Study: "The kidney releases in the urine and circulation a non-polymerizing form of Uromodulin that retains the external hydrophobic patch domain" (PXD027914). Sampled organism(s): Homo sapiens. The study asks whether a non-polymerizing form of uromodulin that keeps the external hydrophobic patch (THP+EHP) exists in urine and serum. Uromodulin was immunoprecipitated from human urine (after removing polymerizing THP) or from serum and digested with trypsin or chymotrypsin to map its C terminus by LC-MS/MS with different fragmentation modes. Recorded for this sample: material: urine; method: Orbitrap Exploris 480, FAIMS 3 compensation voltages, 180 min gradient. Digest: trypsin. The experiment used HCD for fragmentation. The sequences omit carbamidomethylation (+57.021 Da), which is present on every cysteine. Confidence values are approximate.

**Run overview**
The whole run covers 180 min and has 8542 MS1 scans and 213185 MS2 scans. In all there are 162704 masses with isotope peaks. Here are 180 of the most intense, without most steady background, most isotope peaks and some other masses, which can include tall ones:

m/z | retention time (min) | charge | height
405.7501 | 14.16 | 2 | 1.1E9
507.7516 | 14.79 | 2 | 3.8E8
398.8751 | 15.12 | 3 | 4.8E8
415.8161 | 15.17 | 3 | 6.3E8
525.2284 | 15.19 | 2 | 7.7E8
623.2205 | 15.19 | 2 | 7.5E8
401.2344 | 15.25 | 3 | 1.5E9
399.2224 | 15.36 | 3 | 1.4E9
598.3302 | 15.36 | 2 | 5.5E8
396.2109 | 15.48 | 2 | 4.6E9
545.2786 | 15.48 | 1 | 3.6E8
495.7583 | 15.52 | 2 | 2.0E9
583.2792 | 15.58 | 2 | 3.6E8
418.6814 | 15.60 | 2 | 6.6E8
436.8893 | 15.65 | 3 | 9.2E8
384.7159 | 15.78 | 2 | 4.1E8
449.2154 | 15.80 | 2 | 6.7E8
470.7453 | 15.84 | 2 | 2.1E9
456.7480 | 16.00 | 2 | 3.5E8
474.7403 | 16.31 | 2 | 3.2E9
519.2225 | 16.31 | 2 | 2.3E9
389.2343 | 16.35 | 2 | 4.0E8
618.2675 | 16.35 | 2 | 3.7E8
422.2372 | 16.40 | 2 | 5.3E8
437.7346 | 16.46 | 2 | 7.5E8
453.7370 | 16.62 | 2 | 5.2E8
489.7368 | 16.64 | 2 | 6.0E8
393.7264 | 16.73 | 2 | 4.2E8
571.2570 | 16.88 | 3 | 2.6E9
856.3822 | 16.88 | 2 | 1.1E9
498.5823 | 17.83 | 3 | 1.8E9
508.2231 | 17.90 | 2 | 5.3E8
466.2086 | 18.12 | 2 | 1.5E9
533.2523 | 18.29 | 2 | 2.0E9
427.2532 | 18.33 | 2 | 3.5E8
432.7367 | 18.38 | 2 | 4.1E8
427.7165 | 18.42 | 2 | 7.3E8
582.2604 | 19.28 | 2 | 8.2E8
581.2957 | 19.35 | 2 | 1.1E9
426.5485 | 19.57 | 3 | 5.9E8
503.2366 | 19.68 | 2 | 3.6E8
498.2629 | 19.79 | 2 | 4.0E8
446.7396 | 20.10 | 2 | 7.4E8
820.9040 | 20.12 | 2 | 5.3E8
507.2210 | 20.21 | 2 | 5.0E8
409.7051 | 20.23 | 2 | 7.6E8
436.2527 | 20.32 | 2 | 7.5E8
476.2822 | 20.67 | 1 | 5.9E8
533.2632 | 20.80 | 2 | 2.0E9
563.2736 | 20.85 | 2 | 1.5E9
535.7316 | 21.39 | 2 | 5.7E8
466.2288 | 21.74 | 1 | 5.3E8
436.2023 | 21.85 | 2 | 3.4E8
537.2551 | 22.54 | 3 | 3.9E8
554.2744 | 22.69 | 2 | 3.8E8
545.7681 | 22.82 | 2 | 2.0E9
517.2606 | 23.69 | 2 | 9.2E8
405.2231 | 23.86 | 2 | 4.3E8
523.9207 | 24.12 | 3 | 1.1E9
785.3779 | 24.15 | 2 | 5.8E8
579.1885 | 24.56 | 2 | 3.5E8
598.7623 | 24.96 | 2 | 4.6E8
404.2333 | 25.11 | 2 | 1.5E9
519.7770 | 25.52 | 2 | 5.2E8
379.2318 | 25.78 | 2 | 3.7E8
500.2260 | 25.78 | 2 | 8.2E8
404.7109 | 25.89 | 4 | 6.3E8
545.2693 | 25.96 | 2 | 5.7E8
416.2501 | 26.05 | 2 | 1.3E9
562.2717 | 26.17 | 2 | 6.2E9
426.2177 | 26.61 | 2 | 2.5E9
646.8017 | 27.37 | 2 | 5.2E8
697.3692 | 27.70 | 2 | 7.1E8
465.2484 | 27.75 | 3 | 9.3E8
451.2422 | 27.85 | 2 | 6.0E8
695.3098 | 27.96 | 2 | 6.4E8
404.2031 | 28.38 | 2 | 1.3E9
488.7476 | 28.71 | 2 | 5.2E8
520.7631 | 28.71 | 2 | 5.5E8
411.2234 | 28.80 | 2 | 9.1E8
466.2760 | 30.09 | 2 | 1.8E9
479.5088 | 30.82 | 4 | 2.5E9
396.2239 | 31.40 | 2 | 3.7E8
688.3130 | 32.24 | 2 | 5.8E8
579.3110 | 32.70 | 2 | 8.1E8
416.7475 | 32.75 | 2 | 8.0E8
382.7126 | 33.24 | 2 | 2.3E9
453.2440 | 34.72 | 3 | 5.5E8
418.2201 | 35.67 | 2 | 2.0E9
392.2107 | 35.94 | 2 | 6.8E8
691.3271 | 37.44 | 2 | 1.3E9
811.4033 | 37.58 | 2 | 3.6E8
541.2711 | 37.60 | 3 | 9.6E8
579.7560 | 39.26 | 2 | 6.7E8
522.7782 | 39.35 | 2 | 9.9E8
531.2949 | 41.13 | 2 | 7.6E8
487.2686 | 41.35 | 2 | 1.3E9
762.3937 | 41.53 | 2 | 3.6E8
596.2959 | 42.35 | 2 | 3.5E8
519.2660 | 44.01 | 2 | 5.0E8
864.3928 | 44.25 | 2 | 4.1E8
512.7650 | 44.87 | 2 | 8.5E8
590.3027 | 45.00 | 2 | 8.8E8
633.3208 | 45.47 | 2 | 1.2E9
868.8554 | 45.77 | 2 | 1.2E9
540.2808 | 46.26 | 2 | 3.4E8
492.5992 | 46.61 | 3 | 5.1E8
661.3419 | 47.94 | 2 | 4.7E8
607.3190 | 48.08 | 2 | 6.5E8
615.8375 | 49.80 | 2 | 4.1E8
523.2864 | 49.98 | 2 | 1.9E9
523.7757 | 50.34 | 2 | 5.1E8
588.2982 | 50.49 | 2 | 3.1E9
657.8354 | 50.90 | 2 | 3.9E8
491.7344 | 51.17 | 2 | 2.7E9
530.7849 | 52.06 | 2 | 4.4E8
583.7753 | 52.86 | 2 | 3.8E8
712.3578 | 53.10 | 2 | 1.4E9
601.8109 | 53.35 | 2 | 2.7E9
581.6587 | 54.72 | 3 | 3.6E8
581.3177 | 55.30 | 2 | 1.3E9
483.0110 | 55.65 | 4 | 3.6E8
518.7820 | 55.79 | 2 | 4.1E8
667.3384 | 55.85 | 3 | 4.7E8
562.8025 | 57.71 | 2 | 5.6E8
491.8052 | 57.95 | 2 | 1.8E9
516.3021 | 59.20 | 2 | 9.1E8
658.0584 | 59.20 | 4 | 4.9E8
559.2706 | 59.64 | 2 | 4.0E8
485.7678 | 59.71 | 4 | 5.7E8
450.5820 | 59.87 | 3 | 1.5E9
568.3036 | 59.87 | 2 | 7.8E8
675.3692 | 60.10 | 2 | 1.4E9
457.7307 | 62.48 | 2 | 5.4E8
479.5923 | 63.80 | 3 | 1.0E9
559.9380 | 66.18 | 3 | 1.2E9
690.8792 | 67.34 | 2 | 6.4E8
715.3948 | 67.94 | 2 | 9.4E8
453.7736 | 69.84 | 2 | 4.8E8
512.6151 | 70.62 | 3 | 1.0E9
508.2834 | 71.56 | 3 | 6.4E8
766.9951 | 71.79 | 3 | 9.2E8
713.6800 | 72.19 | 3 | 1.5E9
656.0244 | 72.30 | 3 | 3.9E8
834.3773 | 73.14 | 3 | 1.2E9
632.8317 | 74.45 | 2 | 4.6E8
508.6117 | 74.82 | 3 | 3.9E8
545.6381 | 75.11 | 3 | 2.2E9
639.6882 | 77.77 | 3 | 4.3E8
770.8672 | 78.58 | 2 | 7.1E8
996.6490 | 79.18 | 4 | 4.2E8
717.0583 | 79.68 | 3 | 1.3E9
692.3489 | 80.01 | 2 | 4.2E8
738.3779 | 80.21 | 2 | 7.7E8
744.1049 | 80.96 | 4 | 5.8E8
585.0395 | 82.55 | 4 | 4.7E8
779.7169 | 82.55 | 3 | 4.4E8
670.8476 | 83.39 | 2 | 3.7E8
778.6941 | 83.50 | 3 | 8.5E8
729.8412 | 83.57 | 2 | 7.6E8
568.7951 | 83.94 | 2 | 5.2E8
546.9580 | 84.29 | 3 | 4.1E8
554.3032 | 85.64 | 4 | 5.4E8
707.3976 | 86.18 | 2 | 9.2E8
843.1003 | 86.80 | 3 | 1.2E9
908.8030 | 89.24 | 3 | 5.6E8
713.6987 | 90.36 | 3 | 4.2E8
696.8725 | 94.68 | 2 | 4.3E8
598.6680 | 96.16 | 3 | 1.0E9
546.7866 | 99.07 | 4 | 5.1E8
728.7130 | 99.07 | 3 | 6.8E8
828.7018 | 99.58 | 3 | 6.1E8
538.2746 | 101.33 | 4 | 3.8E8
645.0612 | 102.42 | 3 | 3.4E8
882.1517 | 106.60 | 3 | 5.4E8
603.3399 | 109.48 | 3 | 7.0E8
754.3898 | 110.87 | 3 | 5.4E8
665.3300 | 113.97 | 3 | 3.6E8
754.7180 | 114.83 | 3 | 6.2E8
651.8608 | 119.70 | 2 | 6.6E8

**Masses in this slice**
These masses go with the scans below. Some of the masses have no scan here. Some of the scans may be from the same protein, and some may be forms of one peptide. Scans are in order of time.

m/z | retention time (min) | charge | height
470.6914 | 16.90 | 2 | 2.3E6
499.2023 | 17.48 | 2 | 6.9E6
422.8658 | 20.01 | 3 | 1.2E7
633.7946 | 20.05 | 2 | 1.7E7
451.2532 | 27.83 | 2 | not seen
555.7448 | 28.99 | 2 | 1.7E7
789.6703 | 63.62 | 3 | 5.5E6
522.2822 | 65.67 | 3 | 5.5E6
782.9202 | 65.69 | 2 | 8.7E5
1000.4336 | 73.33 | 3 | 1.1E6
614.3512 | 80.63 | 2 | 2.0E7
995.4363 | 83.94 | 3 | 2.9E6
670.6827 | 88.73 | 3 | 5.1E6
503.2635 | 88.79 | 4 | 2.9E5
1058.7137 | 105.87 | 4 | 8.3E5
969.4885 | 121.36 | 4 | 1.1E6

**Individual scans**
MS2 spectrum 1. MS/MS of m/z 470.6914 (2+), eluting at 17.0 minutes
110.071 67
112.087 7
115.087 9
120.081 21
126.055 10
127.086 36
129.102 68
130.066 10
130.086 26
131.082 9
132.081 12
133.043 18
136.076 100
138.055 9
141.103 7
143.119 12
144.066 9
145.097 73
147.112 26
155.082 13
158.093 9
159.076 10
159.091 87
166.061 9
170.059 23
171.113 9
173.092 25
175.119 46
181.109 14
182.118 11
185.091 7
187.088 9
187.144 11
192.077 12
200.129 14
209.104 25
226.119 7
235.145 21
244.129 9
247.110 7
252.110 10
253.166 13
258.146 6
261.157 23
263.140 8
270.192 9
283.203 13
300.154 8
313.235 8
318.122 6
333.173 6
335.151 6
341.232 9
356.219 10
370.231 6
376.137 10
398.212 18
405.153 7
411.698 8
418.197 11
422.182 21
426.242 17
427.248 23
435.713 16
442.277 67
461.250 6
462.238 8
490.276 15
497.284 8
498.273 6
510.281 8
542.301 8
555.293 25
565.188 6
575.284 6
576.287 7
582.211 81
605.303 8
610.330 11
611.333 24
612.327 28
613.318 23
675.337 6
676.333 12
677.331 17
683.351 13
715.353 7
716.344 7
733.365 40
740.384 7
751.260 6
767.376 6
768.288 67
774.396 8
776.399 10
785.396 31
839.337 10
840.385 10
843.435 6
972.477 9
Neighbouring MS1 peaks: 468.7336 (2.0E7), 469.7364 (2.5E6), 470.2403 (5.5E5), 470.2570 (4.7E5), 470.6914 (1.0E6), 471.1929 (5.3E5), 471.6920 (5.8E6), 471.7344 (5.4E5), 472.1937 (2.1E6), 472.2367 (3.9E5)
Peptide: TAWCSCR
Estimated confidence: almost certain
Close rivals: nothing close
Peak assignments: 159.091 imm W, 582.211 y4, 145.097 a2, 768.288 y5, 175.119 y1, 173.092 b2, 422.182 y3, 133.043 imm C(cam), 155.082 b2-H2O, 376.137 y5-NH3²⁺, 839.337 y6, 158.093 y1-NH3, 112.087 imm R-NH3, 405.153 y3-NH3, 318.122 y2-NH3, 335.151 y2, 751.260 y5-NH3, 565.188 y4-NH3

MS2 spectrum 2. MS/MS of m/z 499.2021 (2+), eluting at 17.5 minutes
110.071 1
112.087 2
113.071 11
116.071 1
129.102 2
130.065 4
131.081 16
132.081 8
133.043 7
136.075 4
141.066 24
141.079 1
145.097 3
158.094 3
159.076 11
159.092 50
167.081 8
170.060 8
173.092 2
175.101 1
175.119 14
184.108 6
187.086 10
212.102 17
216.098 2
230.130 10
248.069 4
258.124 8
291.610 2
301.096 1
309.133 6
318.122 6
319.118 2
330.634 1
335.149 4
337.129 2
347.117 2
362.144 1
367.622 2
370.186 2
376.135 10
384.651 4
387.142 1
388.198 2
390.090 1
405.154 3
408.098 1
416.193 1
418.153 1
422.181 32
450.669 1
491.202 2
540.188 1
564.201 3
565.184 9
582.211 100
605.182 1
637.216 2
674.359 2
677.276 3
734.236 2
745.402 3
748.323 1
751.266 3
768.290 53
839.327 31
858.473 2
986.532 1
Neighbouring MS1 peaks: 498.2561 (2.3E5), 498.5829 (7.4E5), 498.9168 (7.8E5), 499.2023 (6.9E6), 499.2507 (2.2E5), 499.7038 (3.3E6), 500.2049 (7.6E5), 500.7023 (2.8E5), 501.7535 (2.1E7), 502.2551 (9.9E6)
Compared with scan 1, this peptide measures about 57.02 Da heavier. Shared peaks include scan 1's y1, y2, y3, y4, y5 and y6.
Peptide: GTAWCSCR
Estimated confidence: almost certain
Close rivals: nothing close
Peak assignments: 582.211 y4, 768.290 y5, 159.092 imm W, 422.181 y3, 839.327 y6, 141.066 b2-H2O, 212.102 b3-H2O, 131.081 a2, 175.119 y1, 159.076 b2, 376.135 y5-NH3²⁺, 230.130 AW-CO internal, 565.184 y4-NH3, 258.124 AW internal, 133.043 imm C(cam), 318.122 y2-NH3, 248.069 CS internal, 335.149 y2, 384.651 y5²⁺, 405.154 y3-NH3, 564.201 y4-H2O, 751.266 y5-NH3, 158.094 y1-NH3, 145.097 TA-CO internal, 347.117 WC internal, 112.087 imm R-NH3, 291.610 y4²⁺, 388.198 a4, 173.092 TA internal, 416.193 b4, 390.090 CSC-H2O internal, 418.153 AWC internal, 408.098 CSC internal

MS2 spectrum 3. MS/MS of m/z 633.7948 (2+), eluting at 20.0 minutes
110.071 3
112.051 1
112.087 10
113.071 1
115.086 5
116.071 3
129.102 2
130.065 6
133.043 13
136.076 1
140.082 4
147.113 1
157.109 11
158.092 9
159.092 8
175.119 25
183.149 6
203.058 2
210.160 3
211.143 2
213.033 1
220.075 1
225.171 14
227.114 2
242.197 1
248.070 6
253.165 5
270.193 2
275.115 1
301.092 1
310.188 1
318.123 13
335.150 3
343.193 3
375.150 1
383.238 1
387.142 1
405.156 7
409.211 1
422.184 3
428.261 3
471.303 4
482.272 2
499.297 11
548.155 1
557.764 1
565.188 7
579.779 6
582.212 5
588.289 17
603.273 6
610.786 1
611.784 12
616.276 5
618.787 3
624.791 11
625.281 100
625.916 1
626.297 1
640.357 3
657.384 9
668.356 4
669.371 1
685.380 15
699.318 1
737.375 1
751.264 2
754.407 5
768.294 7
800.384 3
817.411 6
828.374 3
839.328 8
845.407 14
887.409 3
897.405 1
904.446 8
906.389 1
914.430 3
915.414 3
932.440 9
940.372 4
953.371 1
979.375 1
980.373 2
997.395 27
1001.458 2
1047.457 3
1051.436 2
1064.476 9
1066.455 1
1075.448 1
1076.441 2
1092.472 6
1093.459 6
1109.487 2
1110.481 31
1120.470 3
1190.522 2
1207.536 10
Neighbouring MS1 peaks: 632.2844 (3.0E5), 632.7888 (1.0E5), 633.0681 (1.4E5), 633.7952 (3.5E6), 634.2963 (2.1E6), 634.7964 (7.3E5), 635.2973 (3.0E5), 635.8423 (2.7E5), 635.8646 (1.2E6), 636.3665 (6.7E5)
Relative to scan 2, the neutral mass is about 269.19 Da heavier. Shared peaks include that scan's y1, y2, y3, y4, y5 and y6. Moved by the same mass: that scan's b2 to 428.261 (b4 here), b4 to 685.380 (b6 here).
Peptide: RLGTAWCSCR
Estimated confidence: almost certain
Close rivals: nothing close
Peak assignments: 625.281 parent-NH3²⁺, 1110.481 y9, 997.395 y8, 175.119 y1, 685.380 b6, 845.407 b7, 318.123 y2-NH3, 133.043 imm C(cam), 499.297 b5, 157.109 y1-H2O, 624.791 parent-H2O²⁺, 112.087 imm R-NH3, 932.440 b8, 657.384 a6, 1064.476 a9, 158.092 y1-NH3, 159.092 imm W, 839.328 y6, 904.446 a8, 768.294 y5, 405.156 y3-NH3, 565.188 y4-NH3, 1092.472 b9, 817.411 a7, 248.070 CS internal, 1093.459 y9-NH3, 253.165 b2-NH3, 582.212 y4, 940.372 y7, 668.356 b6-NH3, 471.303 a5, 335.150 y2, 428.261 b4, 828.374 b7-NH3, 422.184 y3, 915.414 b8-NH3, 343.193 b6²⁺, 914.430 b8-H2O, 482.272 b5-NH3, 751.264 y5-NH3, 270.193 b2, 980.373 y8-NH3, 1075.448 b9-NH3, 310.188 b3-NH3, 220.075 CS-CO internal, 242.197 a2

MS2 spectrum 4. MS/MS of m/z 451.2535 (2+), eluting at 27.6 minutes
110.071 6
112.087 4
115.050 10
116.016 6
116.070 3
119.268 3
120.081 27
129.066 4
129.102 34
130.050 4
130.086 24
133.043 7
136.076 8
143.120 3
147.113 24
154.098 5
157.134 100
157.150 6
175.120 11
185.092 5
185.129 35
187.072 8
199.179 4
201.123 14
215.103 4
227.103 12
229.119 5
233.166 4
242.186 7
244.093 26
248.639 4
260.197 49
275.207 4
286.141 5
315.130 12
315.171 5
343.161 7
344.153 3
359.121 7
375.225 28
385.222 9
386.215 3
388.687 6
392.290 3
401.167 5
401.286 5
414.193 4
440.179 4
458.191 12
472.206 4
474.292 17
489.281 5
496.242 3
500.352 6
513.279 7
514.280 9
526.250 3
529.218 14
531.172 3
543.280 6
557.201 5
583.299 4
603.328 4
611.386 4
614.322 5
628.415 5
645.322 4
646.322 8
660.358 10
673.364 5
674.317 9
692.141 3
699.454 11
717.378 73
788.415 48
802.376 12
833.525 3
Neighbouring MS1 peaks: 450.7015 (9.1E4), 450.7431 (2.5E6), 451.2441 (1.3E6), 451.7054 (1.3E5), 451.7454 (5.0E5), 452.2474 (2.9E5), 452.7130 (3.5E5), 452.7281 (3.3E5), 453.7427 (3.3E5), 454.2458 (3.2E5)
Peptide: LAGGEVDLK
Estimated confidence: almost certain
Close rivals: nothing close
Peak assignments: 157.134 a2, 717.378 y7, 260.197 y2, 788.415 y8, 185.129 b2, 129.102 y1-H2O, 375.225 y3, 244.093 GGE internal, 130.086 y1-NH3, 147.113 y1, 474.292 y4, 201.123 EV-CO internal, 315.130 AGGE internal, 660.358 y6, 115.050 GG internal, 187.072 GE internal, 343.161 GGEV internal, 242.186 y2-H2O, 229.119 EV internal, 286.141 GEV internal, 401.167 GEVD internal, 129.066 AG internal, 215.103 VD internal

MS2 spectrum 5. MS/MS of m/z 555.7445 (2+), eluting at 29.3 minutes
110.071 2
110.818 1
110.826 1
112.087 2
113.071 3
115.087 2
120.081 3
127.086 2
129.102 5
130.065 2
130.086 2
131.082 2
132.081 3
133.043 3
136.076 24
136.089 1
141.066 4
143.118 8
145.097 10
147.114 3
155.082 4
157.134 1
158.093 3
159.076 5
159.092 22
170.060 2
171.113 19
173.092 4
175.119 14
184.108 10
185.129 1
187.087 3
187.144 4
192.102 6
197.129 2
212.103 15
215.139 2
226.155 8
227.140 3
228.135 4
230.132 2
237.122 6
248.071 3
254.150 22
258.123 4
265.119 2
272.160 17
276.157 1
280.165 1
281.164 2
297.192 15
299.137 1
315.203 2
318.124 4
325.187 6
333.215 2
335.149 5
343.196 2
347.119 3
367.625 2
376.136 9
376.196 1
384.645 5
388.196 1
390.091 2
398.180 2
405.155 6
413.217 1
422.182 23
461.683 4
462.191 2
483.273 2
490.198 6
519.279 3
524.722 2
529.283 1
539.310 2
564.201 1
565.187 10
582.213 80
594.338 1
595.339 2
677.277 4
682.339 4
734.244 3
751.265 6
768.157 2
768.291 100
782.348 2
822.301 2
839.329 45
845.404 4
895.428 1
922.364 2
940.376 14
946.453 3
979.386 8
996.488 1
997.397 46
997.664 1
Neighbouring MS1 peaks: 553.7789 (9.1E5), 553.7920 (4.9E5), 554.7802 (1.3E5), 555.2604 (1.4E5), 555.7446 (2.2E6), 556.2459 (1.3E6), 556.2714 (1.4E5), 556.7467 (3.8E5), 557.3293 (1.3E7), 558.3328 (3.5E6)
Against scan 2, the neutral mass is about 113.08 Da heavier. Recurring here: that scan's y1, y2, y3, y4, y5, y5²⁺ and y6. Moved by the same mass: that scan's b2 to 272.160 (b3 here).
Peptide: LGTAWCSCR
Estimated confidence: almost certain
Close rivals: nothing close
Peak assignments: 768.291 y5, 582.213 y4, 997.397 y8, 839.329 y6, 422.182 y3, 254.150 b3-H2O, 159.092 imm W, 171.113 b2, 272.160 b3, 175.119 y1, 940.376 y7, 145.097 TA-CO internal, 565.187 y4-NH3, 376.136 y5-NH3²⁺, 979.386 y8-H2O, 143.118 a2, 751.265 y5-NH3, 325.187 b4-H2O, 490.198 y8-H2O²⁺, 405.155 y3-NH3, 384.645 y5²⁺, 335.149 y2, 159.076 GT internal, 461.683 y7-H2O²⁺, 173.092 TA internal, 258.123 AW internal, 141.066 GT-H2O internal, 155.082 TA-H2O internal, 318.124 y2-NH3, 158.093 y1-NH3, 248.071 CS internal, 133.043 imm C(cam), 347.119 WC internal, 822.301 y6-NH3, 315.203 a4, 112.087 imm R-NH3, 922.364 y7-H2O, 131.082 GT-CO internal, 343.196 b4, 564.201 y4-H2O

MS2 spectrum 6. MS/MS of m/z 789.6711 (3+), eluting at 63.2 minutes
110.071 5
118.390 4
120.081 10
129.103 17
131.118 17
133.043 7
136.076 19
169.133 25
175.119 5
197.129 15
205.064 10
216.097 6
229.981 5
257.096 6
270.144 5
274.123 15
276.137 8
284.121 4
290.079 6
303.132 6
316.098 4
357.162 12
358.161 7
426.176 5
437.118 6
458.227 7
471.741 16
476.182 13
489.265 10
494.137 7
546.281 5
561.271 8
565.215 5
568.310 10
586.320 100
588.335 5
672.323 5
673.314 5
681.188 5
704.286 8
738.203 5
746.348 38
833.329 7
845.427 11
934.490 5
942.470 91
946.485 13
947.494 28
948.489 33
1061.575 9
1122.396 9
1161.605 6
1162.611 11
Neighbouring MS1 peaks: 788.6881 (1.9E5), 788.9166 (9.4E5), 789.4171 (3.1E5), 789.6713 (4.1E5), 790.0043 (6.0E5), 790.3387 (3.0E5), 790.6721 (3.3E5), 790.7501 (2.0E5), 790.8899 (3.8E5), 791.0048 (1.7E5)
Peptide: LCSDIDECEM[Oxidation]GVPVCPPASSK
Estimated confidence: almost certain
Close rivals: nothing close
Peak assignments: 586.320 y6, 942.470 y9, 746.348 y7, 169.133 VP-CO internal, 129.103 y1-H2O, 471.741 y9²⁺, 197.129 VP internal, 274.123 b2, 476.182 b4, 845.427 y8, 489.265 y5, 568.310 y6-H2O, 205.064 M[Oxidation]G internal, 1122.396 b9, 704.286 b6, 494.137 CEM[Oxidation]G internal, 133.043 imm C(cam), 833.329 b7, 358.161 IDE internal, 290.079 EC internal, 437.118 CEM[Oxidation] internal

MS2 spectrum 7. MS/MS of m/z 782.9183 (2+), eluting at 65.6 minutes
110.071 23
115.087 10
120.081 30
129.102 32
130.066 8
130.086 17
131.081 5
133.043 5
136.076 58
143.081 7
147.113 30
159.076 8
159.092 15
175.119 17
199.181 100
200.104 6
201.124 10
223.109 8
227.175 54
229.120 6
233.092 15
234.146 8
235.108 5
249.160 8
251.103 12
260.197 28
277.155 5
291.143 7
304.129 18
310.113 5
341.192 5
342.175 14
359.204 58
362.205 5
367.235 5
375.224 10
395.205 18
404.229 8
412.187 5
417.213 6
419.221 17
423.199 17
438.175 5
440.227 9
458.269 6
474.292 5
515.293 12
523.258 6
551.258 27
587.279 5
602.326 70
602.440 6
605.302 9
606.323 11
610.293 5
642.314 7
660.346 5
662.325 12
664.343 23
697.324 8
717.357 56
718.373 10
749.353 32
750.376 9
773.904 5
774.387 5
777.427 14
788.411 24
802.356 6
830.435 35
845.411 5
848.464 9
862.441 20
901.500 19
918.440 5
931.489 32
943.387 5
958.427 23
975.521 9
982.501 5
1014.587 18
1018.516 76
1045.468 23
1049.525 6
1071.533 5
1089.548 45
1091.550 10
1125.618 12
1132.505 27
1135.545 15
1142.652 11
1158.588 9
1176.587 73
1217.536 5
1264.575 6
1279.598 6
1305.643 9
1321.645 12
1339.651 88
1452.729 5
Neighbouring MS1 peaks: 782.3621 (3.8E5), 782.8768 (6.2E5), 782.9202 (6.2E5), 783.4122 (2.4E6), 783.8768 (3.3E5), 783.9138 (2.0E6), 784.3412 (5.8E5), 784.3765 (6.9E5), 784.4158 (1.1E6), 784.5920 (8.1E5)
Against scan 4, this peptide measures about 663.33 Da heavier. Shared peaks include that scan's y1, y2, y3, y4 and y8. Moved by the same mass: scan 4's b2 to 848.464 (b8 here).
Peptide: LDGHQLLAGGEVDLK
Estimated confidence: almost certain
Close rivals: nothing close
Peak assignments: 129.102 y1-H2O, 147.113 y1, 260.197 y2, 551.258 b5, 788.411 y8, 664.343 b6, 110.071 imm H, 901.500 y9, 1014.587 y10, 395.205 a4, 423.199 b4, 130.086 y1-NH3, 777.427 b7, 1125.618 y11-NH3, 1142.652 y11, 201.124 a2, 375.224 y3, 1091.550 b11, 848.464 b8, 1305.643 b13, 229.120 b2, 474.292 y4

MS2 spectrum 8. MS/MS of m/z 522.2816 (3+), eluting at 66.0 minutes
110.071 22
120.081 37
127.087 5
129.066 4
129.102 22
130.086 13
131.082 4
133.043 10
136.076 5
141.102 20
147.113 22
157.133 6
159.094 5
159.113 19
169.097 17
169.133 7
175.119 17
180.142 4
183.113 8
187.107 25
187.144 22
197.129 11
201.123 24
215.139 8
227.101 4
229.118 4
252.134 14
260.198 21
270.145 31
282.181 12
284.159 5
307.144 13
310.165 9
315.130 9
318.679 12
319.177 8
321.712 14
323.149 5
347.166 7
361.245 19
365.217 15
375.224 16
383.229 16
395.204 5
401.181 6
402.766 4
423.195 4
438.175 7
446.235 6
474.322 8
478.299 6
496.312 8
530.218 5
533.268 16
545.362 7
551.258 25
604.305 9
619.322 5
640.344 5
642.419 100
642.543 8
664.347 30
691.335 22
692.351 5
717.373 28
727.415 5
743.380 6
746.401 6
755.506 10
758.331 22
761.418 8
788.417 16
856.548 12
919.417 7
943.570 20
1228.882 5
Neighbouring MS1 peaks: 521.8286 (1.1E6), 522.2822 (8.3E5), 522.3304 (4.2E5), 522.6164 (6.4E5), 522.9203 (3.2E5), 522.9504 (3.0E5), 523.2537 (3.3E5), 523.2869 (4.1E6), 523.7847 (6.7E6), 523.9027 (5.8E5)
Same neutral mass as scan 7, in a different charge state and at about the same time. The peaks in common include scan 7's b2, b4, b5, b6, y1, y2, y3 and y8.
Peptide: LDGHQLLAGGEVDLK
Estimated confidence: almost certain
Close rivals: nothing close
Peak assignments: 664.347 b6, 717.373 y7, 551.258 b5, 201.123 a2, 110.071 imm H, 147.113 y1, 129.102 y1-H2O, 260.198 y2, 375.224 y3, 788.417 y8, 130.086 y1-NH3, 315.130 AGGE internal, 438.175 DGHQ internal, 323.149 GHQ internal, 395.204 a4, 640.344 y12²⁺, 423.195 b4, 229.118 b2

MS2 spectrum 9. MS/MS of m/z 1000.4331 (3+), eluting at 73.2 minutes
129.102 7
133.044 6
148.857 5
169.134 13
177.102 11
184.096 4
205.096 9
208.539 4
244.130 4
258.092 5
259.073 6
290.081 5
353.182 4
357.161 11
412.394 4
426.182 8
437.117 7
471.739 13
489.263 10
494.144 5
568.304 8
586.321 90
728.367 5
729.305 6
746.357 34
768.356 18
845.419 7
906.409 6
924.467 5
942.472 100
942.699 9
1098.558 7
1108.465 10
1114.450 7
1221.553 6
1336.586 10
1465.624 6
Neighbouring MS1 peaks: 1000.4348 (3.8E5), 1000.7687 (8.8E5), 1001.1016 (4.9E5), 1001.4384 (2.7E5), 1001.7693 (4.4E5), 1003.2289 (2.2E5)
Compared with scan 6, the neutral mass is about 632.29 Da heavier. Recurring here: scan 6's y5, y6, y7, y8, y9 and y9²⁺. Shifted by that mass: that scan's b2 to 906.409 (b9 here), b4 to 1108.465 (b11 here), b6 to 1336.586 (b13 here), b7 to 1465.624 (b14 here).
Peptide: GFAGDGKLCSDIDECEM[Oxidation]GVPVCPPASSK
Estimated confidence: highly likely
Close rivals: nothing close
Peak assignments: 942.472 y9, 586.321 y6, 746.357 y7, 471.739 y9²⁺, 177.102 a2, 357.161 PVC internal, 1336.586 b13, 1108.465 b11, 489.263 y5, 205.096 b2, 426.182 CPPA internal, 568.304 y6-H2O, 129.102 y1-H2O, 1098.558 y11, 437.117 CEM[Oxidation] internal, 845.419 y8, 906.409 b9, 133.044 imm C(cam), 1221.553 b12, 1465.624 b14, 728.367 b8-H2O, 924.467 y9-H2O, 290.081 EC internal, 258.092 CP internal, 353.182 PPAS internal

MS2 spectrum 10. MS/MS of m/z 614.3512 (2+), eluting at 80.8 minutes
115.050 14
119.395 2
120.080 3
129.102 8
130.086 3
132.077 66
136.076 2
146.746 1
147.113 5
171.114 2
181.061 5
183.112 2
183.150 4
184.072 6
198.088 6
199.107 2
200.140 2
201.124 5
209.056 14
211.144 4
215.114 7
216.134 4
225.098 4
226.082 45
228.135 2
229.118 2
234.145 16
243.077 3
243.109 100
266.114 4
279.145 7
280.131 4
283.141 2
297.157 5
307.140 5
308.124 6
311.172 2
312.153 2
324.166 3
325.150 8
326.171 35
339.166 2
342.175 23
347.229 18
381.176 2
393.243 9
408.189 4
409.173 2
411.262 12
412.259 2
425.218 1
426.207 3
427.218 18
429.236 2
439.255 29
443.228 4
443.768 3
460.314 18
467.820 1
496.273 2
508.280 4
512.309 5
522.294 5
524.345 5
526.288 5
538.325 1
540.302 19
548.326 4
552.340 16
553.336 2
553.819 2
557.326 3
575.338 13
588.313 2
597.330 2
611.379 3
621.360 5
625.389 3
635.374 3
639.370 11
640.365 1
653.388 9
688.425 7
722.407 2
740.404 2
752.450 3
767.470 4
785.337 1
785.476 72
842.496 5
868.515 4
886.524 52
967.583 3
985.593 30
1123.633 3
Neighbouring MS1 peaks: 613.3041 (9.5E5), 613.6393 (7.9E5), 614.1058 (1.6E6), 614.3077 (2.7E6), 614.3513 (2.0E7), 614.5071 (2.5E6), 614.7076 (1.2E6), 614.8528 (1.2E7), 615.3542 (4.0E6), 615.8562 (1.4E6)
Peptide: NQVTPLDILSK
Estimated confidence: almost certain
Close rivals: nothing close
Peak assignments: 243.109 b2, 785.476 y7, 886.524 y8, 226.082 b2-NH3, 326.171 PLD internal, 985.593 y9, 439.255 PLDI internal, 342.175 b3, 427.218 TPLD internal, 460.314 y4, 347.229 y3, 234.145 y2, 552.340 PLDIL internal, 575.338 y5, 411.262 VTPL internal, 639.370 PLDILS internal, 393.243 y7²⁺, 325.150 b3-NH3, 129.102 y1-H2O, 215.114 a2, 688.425 y6, 147.113 y1, 201.124 VT internal, 443.228 b4, 767.470 y7-H2O, 868.515 y8-H2O, 216.134 y2-H2O, 225.098 b2-H2O, 548.326 y10-H2O²⁺, 211.144 PL internal, 183.150 PL-CO internal, 130.086 y1-NH3, 967.583 y9-H2O, 443.768 y8²⁺, 324.166 b3-H2O, 557.326 y10²⁺, 229.118 LD internal, 200.140 QV-CO internal, 199.107 TP internal, 183.112 VT-H2O internal, 429.236 DILS internal, 228.135 QV internal, 171.114 TP-CO internal, 425.218 b4-H2O

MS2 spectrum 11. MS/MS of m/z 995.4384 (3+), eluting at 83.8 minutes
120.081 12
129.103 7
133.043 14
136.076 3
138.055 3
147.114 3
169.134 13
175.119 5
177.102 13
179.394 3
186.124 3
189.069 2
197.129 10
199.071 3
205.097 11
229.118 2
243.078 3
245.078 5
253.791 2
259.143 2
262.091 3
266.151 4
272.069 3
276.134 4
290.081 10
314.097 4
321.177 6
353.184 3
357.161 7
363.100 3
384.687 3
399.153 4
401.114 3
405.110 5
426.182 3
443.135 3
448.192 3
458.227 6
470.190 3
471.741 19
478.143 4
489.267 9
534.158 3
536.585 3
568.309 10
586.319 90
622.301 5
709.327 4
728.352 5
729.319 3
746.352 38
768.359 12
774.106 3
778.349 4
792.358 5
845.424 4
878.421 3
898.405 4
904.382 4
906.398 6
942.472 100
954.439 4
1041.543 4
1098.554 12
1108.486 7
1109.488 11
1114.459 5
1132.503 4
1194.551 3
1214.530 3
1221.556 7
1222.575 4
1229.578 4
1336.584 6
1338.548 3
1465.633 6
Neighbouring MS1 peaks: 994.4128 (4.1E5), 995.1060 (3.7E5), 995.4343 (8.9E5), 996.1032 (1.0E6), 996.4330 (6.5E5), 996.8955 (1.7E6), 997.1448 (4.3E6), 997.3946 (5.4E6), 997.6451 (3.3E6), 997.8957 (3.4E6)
Peptide: GFAGDGKLCSDIDECEMGVPVCPPASSK isolated at M+1
Estimated confidence: almost certain
Close rivals: nothing close
Peak assignments: 942.472 y9, 586.319 y6, 746.352 y7, 471.741 y9²⁺, 133.043 imm C(cam), 177.102 a2, 169.134 VP-CO internal, 1098.554 y11, 120.081 imm F, 205.097 b2, 1109.488 b11 M+1, 290.081 EC internal, 197.129 VP internal, 568.309 y6-H2O, 489.267 y5, 1108.486 b11, 129.103 y1-H2O, 1221.556 b12, 357.161 PVC internal, 1465.633 b14, 1336.584 b13, 321.177 y3, 405.110 DEC internal, 728.352 y7-H2O, 245.078 DE internal, 622.301 PVCPPA internal, 845.424 y8, 1041.543 y10, 276.134 b3, 266.151 PPA internal, 478.143 CEMG internal, 186.124 GK internal, 426.182 CPPA internal, 363.100 CSD internal, 729.319 y7-NH3, 353.184 PPAS internal, 147.114 y1, 272.069 EC-H2O internal, 189.069 MG internal, 229.118 DI internal

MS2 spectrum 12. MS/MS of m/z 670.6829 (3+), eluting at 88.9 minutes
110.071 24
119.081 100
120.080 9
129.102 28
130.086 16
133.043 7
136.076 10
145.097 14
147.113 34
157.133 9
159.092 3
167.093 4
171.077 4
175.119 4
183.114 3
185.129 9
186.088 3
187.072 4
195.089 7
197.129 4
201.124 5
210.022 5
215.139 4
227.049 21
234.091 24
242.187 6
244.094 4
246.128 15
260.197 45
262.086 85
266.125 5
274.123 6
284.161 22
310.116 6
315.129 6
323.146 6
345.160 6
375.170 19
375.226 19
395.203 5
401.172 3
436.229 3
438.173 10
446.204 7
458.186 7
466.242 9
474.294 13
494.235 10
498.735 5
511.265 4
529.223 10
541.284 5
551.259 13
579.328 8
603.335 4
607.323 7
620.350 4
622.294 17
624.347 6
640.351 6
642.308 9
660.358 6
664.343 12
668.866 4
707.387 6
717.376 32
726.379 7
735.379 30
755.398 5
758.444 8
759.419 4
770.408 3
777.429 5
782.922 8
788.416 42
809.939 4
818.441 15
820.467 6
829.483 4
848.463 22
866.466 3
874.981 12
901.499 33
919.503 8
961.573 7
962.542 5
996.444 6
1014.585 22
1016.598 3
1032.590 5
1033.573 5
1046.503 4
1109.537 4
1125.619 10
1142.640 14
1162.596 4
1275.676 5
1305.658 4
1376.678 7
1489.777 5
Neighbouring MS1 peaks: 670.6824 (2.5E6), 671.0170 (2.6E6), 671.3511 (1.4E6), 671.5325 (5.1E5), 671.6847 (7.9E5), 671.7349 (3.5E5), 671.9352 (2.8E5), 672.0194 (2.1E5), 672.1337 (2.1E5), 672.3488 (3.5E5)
Compared with scan 8, the neutral mass is about 445.20 Da heavier. The peaks in common include scan 8's y1, y2, y3, y7, y8 and y12²⁺. Shifted by that mass: scan 8's b6 to 1109.537 (b10 here).
Peptide: TCLALDGHQLLAGGEVDLK
Estimated confidence: almost certain
Close rivals: nothing close
Peak assignments: 262.086 b2, 260.197 y2, 788.416 y8, 147.113 y1, 901.499 y9, 717.376 y7, 129.102 y1-H2O, 234.091 a2, 110.071 imm H, 1014.585 y10, 375.170 b3, 375.226 y3, 130.086 y1-NH3, 246.128 CL-CO internal, 818.441 y16²⁺, 1142.640 y11, 474.294 y4, 874.981 y17²⁺, 1125.619 y11-NH3, 438.173 DGHQ internal, 157.133 LA-CO internal, 185.129 LA internal, 782.922 y15²⁺, 446.204 b4, 133.043 imm C(cam), 726.379 y14²⁺, 195.089 GH internal, 274.123 CL internal, 640.351 y12²⁺, 310.116 DGH internal, 345.160 CLA internal, 242.187 y2-H2O, 660.358 y6, 315.129 AGGE internal, 323.146 GHQ internal, 266.125 HQ internal, 541.284 b5-H2O, 498.735 b9²⁺, 1109.537 b10, 668.866 y13²⁺, 167.093 GH-CO internal, 187.072 GE internal, 244.094 GGE internal, 603.335 y5, 186.088 AGG internal, 436.229 GHQL internal, 866.466 y17-NH3²⁺, 770.408 y8-H2O

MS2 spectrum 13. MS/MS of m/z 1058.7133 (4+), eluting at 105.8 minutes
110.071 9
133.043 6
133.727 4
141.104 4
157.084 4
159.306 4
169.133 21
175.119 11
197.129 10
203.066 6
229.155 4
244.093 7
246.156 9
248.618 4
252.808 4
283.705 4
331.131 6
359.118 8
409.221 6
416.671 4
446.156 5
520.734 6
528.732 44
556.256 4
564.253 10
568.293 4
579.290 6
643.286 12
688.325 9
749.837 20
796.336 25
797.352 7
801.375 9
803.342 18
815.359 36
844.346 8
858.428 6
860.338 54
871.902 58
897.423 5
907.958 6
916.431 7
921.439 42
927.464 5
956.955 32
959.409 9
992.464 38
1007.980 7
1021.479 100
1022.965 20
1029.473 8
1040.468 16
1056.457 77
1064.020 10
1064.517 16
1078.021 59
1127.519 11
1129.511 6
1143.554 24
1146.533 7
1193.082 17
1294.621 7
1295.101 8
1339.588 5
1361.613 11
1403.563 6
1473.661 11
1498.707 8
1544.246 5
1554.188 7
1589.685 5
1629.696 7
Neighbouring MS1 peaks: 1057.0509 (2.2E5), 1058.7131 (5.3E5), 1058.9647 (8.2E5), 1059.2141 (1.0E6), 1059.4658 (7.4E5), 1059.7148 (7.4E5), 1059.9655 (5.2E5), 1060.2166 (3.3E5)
Peptide: TRVSEDN[Deamidated]ITESQHMLVAEIMVSDQDDCAPVGCSM[Oxidation]YAR
Estimated confidence: almost certain
Close rivals: nothing close
Peak assignments: 1021.479 b18²⁺, 1056.457 y9, 1078.021 b19²⁺, 871.902 b15²⁺, 860.338 y7, 528.732 y9²⁺, 921.439 b16²⁺, 992.464 y9-CH4SO, 815.359 b14²⁺, 956.955 b17²⁺, 796.336 y7-CH4SO, 1143.554 b20²⁺, 169.133 PV-CO internal, 749.837 b13²⁺, 803.342 b7, 1193.082 b21²⁺, 643.286 y5, 1361.613 b12, 175.119 y1, 1127.519 y10, 564.253 y10²⁺, 197.129 PV internal, 688.325 b6, 246.156 y2, 959.409 y8, 110.071 imm H, 359.118 DQD internal, 1146.533 b10, 244.093 DQ internal, 1629.696 b14, 916.431 b8, 133.043 imm C(cam), 1129.511 b10-NH3, 409.221 y3, 203.066 SD internal, 579.290 y5-CH4SO, 446.156 SDQD internal, 556.256 y4

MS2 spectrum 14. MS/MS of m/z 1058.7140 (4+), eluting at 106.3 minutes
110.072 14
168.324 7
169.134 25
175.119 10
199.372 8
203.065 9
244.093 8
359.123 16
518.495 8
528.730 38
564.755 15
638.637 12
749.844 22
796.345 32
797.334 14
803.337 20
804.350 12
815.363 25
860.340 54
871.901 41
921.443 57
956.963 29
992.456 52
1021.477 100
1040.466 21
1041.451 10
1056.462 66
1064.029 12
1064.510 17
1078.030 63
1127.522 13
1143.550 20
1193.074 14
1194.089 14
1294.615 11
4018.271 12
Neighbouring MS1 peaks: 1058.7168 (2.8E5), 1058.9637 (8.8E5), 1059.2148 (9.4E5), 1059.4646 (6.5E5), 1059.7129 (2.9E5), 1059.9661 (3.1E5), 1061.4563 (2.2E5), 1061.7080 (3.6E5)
Peptide: TRVSEDN[Deamidated]ITESQHMLVAEIMVSDQDDCAPVGCSM[Oxidation]YAR
Estimated confidence: about even
Close rivals: TRVSEDNITESQ[Deamidated]HMLVAEIMVSDQDDCAPVGCSM[Oxidation]YAR (less likely)
Localization is not certain.
Peak assignments for the first candidate: 1021.477 b18²⁺, 1056.462 y9, 1078.030 b19²⁺, 921.443 b16²⁺, 860.340 y7, 871.901 b15²⁺, 528.730 y9²⁺, 796.345 y7-CH4SO, 956.963 b17²⁺, 815.363 b14²⁺, 749.844 b13²⁺, 1143.550 b20²⁺, 803.337 b7, 359.123 DQD internal, 564.755 b10-H2O²⁺, 110.072 imm H, 1193.074 b21²⁺, 175.119 y1, 203.065 SD internal, 244.093 DQ internal

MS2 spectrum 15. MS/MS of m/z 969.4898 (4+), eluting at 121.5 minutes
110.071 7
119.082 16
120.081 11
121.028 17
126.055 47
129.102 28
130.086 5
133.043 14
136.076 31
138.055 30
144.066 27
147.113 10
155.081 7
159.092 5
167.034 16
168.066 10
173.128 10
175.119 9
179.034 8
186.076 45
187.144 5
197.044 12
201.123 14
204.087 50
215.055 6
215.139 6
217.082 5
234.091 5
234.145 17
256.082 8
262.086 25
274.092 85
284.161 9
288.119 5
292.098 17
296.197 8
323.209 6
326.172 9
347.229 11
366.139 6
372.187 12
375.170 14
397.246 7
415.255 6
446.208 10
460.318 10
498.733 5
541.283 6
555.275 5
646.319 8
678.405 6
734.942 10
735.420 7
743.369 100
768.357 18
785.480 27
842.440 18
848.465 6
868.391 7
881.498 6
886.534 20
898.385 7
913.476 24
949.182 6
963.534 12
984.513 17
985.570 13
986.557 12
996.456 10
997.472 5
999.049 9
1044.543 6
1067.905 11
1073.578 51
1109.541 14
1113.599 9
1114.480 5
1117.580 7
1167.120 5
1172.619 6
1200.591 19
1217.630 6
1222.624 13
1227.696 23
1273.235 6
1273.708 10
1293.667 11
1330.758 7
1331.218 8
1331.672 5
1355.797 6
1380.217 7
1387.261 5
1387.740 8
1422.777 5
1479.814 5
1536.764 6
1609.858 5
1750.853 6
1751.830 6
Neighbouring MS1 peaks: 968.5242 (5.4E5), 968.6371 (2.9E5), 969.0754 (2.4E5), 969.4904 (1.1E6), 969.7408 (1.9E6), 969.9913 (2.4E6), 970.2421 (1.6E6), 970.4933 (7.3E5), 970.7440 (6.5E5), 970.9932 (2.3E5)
Peptide: TCLALDGHQLLAGGEVDLKNQVTPLDILSK + O-linked sugar of composition HexNAc1Hex1NeuAc1 (+656.228 Da) (site open)
Estimated confidence: highly likely
Close rivals: nothing close
Peak assignments: 274.092 NeuAc-H2O, 1073.578 Y0³⁺, 204.087 HexNAc, 186.076 HexNAc-H2O, 138.055 HexNAc fragment, 129.102 y1-H2O, 785.480 y7, 144.066 HexNAc fragment, 262.086 b2, 1227.696 y11, 886.534 y8, 234.145 y2, 292.098 NeuAc, 1109.541 b10, 201.123 VT internal, 375.170 b3, 133.043 imm C(cam), 1222.624 b11, 986.557 y28³⁺, 963.534 y18²⁺, 1293.667 b12, 347.229 y3, 446.208 b4, 168.066 HexNAc-2H2O, 460.318 y4, 996.456 b9, 147.113 y1, 173.128 VT-CO internal, 734.942 y13²⁺, 326.172 PLD internal, 999.049 y19²⁺, 868.391 b8, 110.071 imm H, 1117.580 b21²⁺, 1380.217 b26²⁺, 1750.853 b17, 541.283 b5-H2O, 1044.543 b20-H2O²⁺, 1536.764 b15, 678.405 y12²⁺, 1217.630 b23²⁺, 366.139 HexHexNAc, 1355.797 y12, 234.091 a2, 555.275 b10²⁺, 1167.120 b22²⁺, 1609.858 Y0²⁺, 1387.261 y26²⁺, 1422.777 y27²⁺, 130.086 y1-NH3, 498.733 b9²⁺

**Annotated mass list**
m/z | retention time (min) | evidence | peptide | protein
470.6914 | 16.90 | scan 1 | TAWCSCR | EGF
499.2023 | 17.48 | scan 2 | GTAWCSCR | EGF
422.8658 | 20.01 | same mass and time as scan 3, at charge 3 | RLGTAWCSCR | EGF
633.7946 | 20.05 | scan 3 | RLGTAWCSCR | EGF
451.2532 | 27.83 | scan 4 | LAGGEVDLK | EGF
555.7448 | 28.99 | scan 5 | LGTAWCSCR | EGF
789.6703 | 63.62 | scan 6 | LCSDIDECEM[Oxidation]GVPVCPPASSK | EGF
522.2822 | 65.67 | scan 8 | LDGHQLLAGGEVDLK | EGF
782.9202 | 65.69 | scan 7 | LDGHQLLAGGEVDLK | EGF
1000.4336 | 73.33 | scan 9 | GFAGDGKLCSDIDECEM[Oxidation]GVPVCPPASSK | EGF
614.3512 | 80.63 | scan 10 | NQVTPLDILSK | EGF
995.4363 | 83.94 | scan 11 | GFAGDGKLCSDIDECEMGVPVCPPASSK isolated at M+1 | EGF
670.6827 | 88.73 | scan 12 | TCLALDGHQLLAGGEVDLK | EGF
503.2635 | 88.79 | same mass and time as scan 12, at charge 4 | TCLALDGHQLLAGGEVDLK | EGF
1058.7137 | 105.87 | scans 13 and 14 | TRVSEDN[Deamidated]ITESQHMLVAEIMVSDQDDCAPVGCSM[Oxidation]YAR | EGF
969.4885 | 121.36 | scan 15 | TCLALDGHQLLAGGEVDLKNQVTPLDILSK with O-linked sugar of composition HexNAc1Hex1NeuAc1 (+656.228 Da) (unlocalised) | EGF

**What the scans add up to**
- Scans 1, 2, 3, 4, 5, 6, 7, 8, 9, 10, 11, 12, 13 and 15: 12 peptides of Pro-epidermal growth factor (EGF, P01133). These scans cover residues 759-768, 779-845 and 860-887 of its 1207 residues. Scan 14 may belong here too.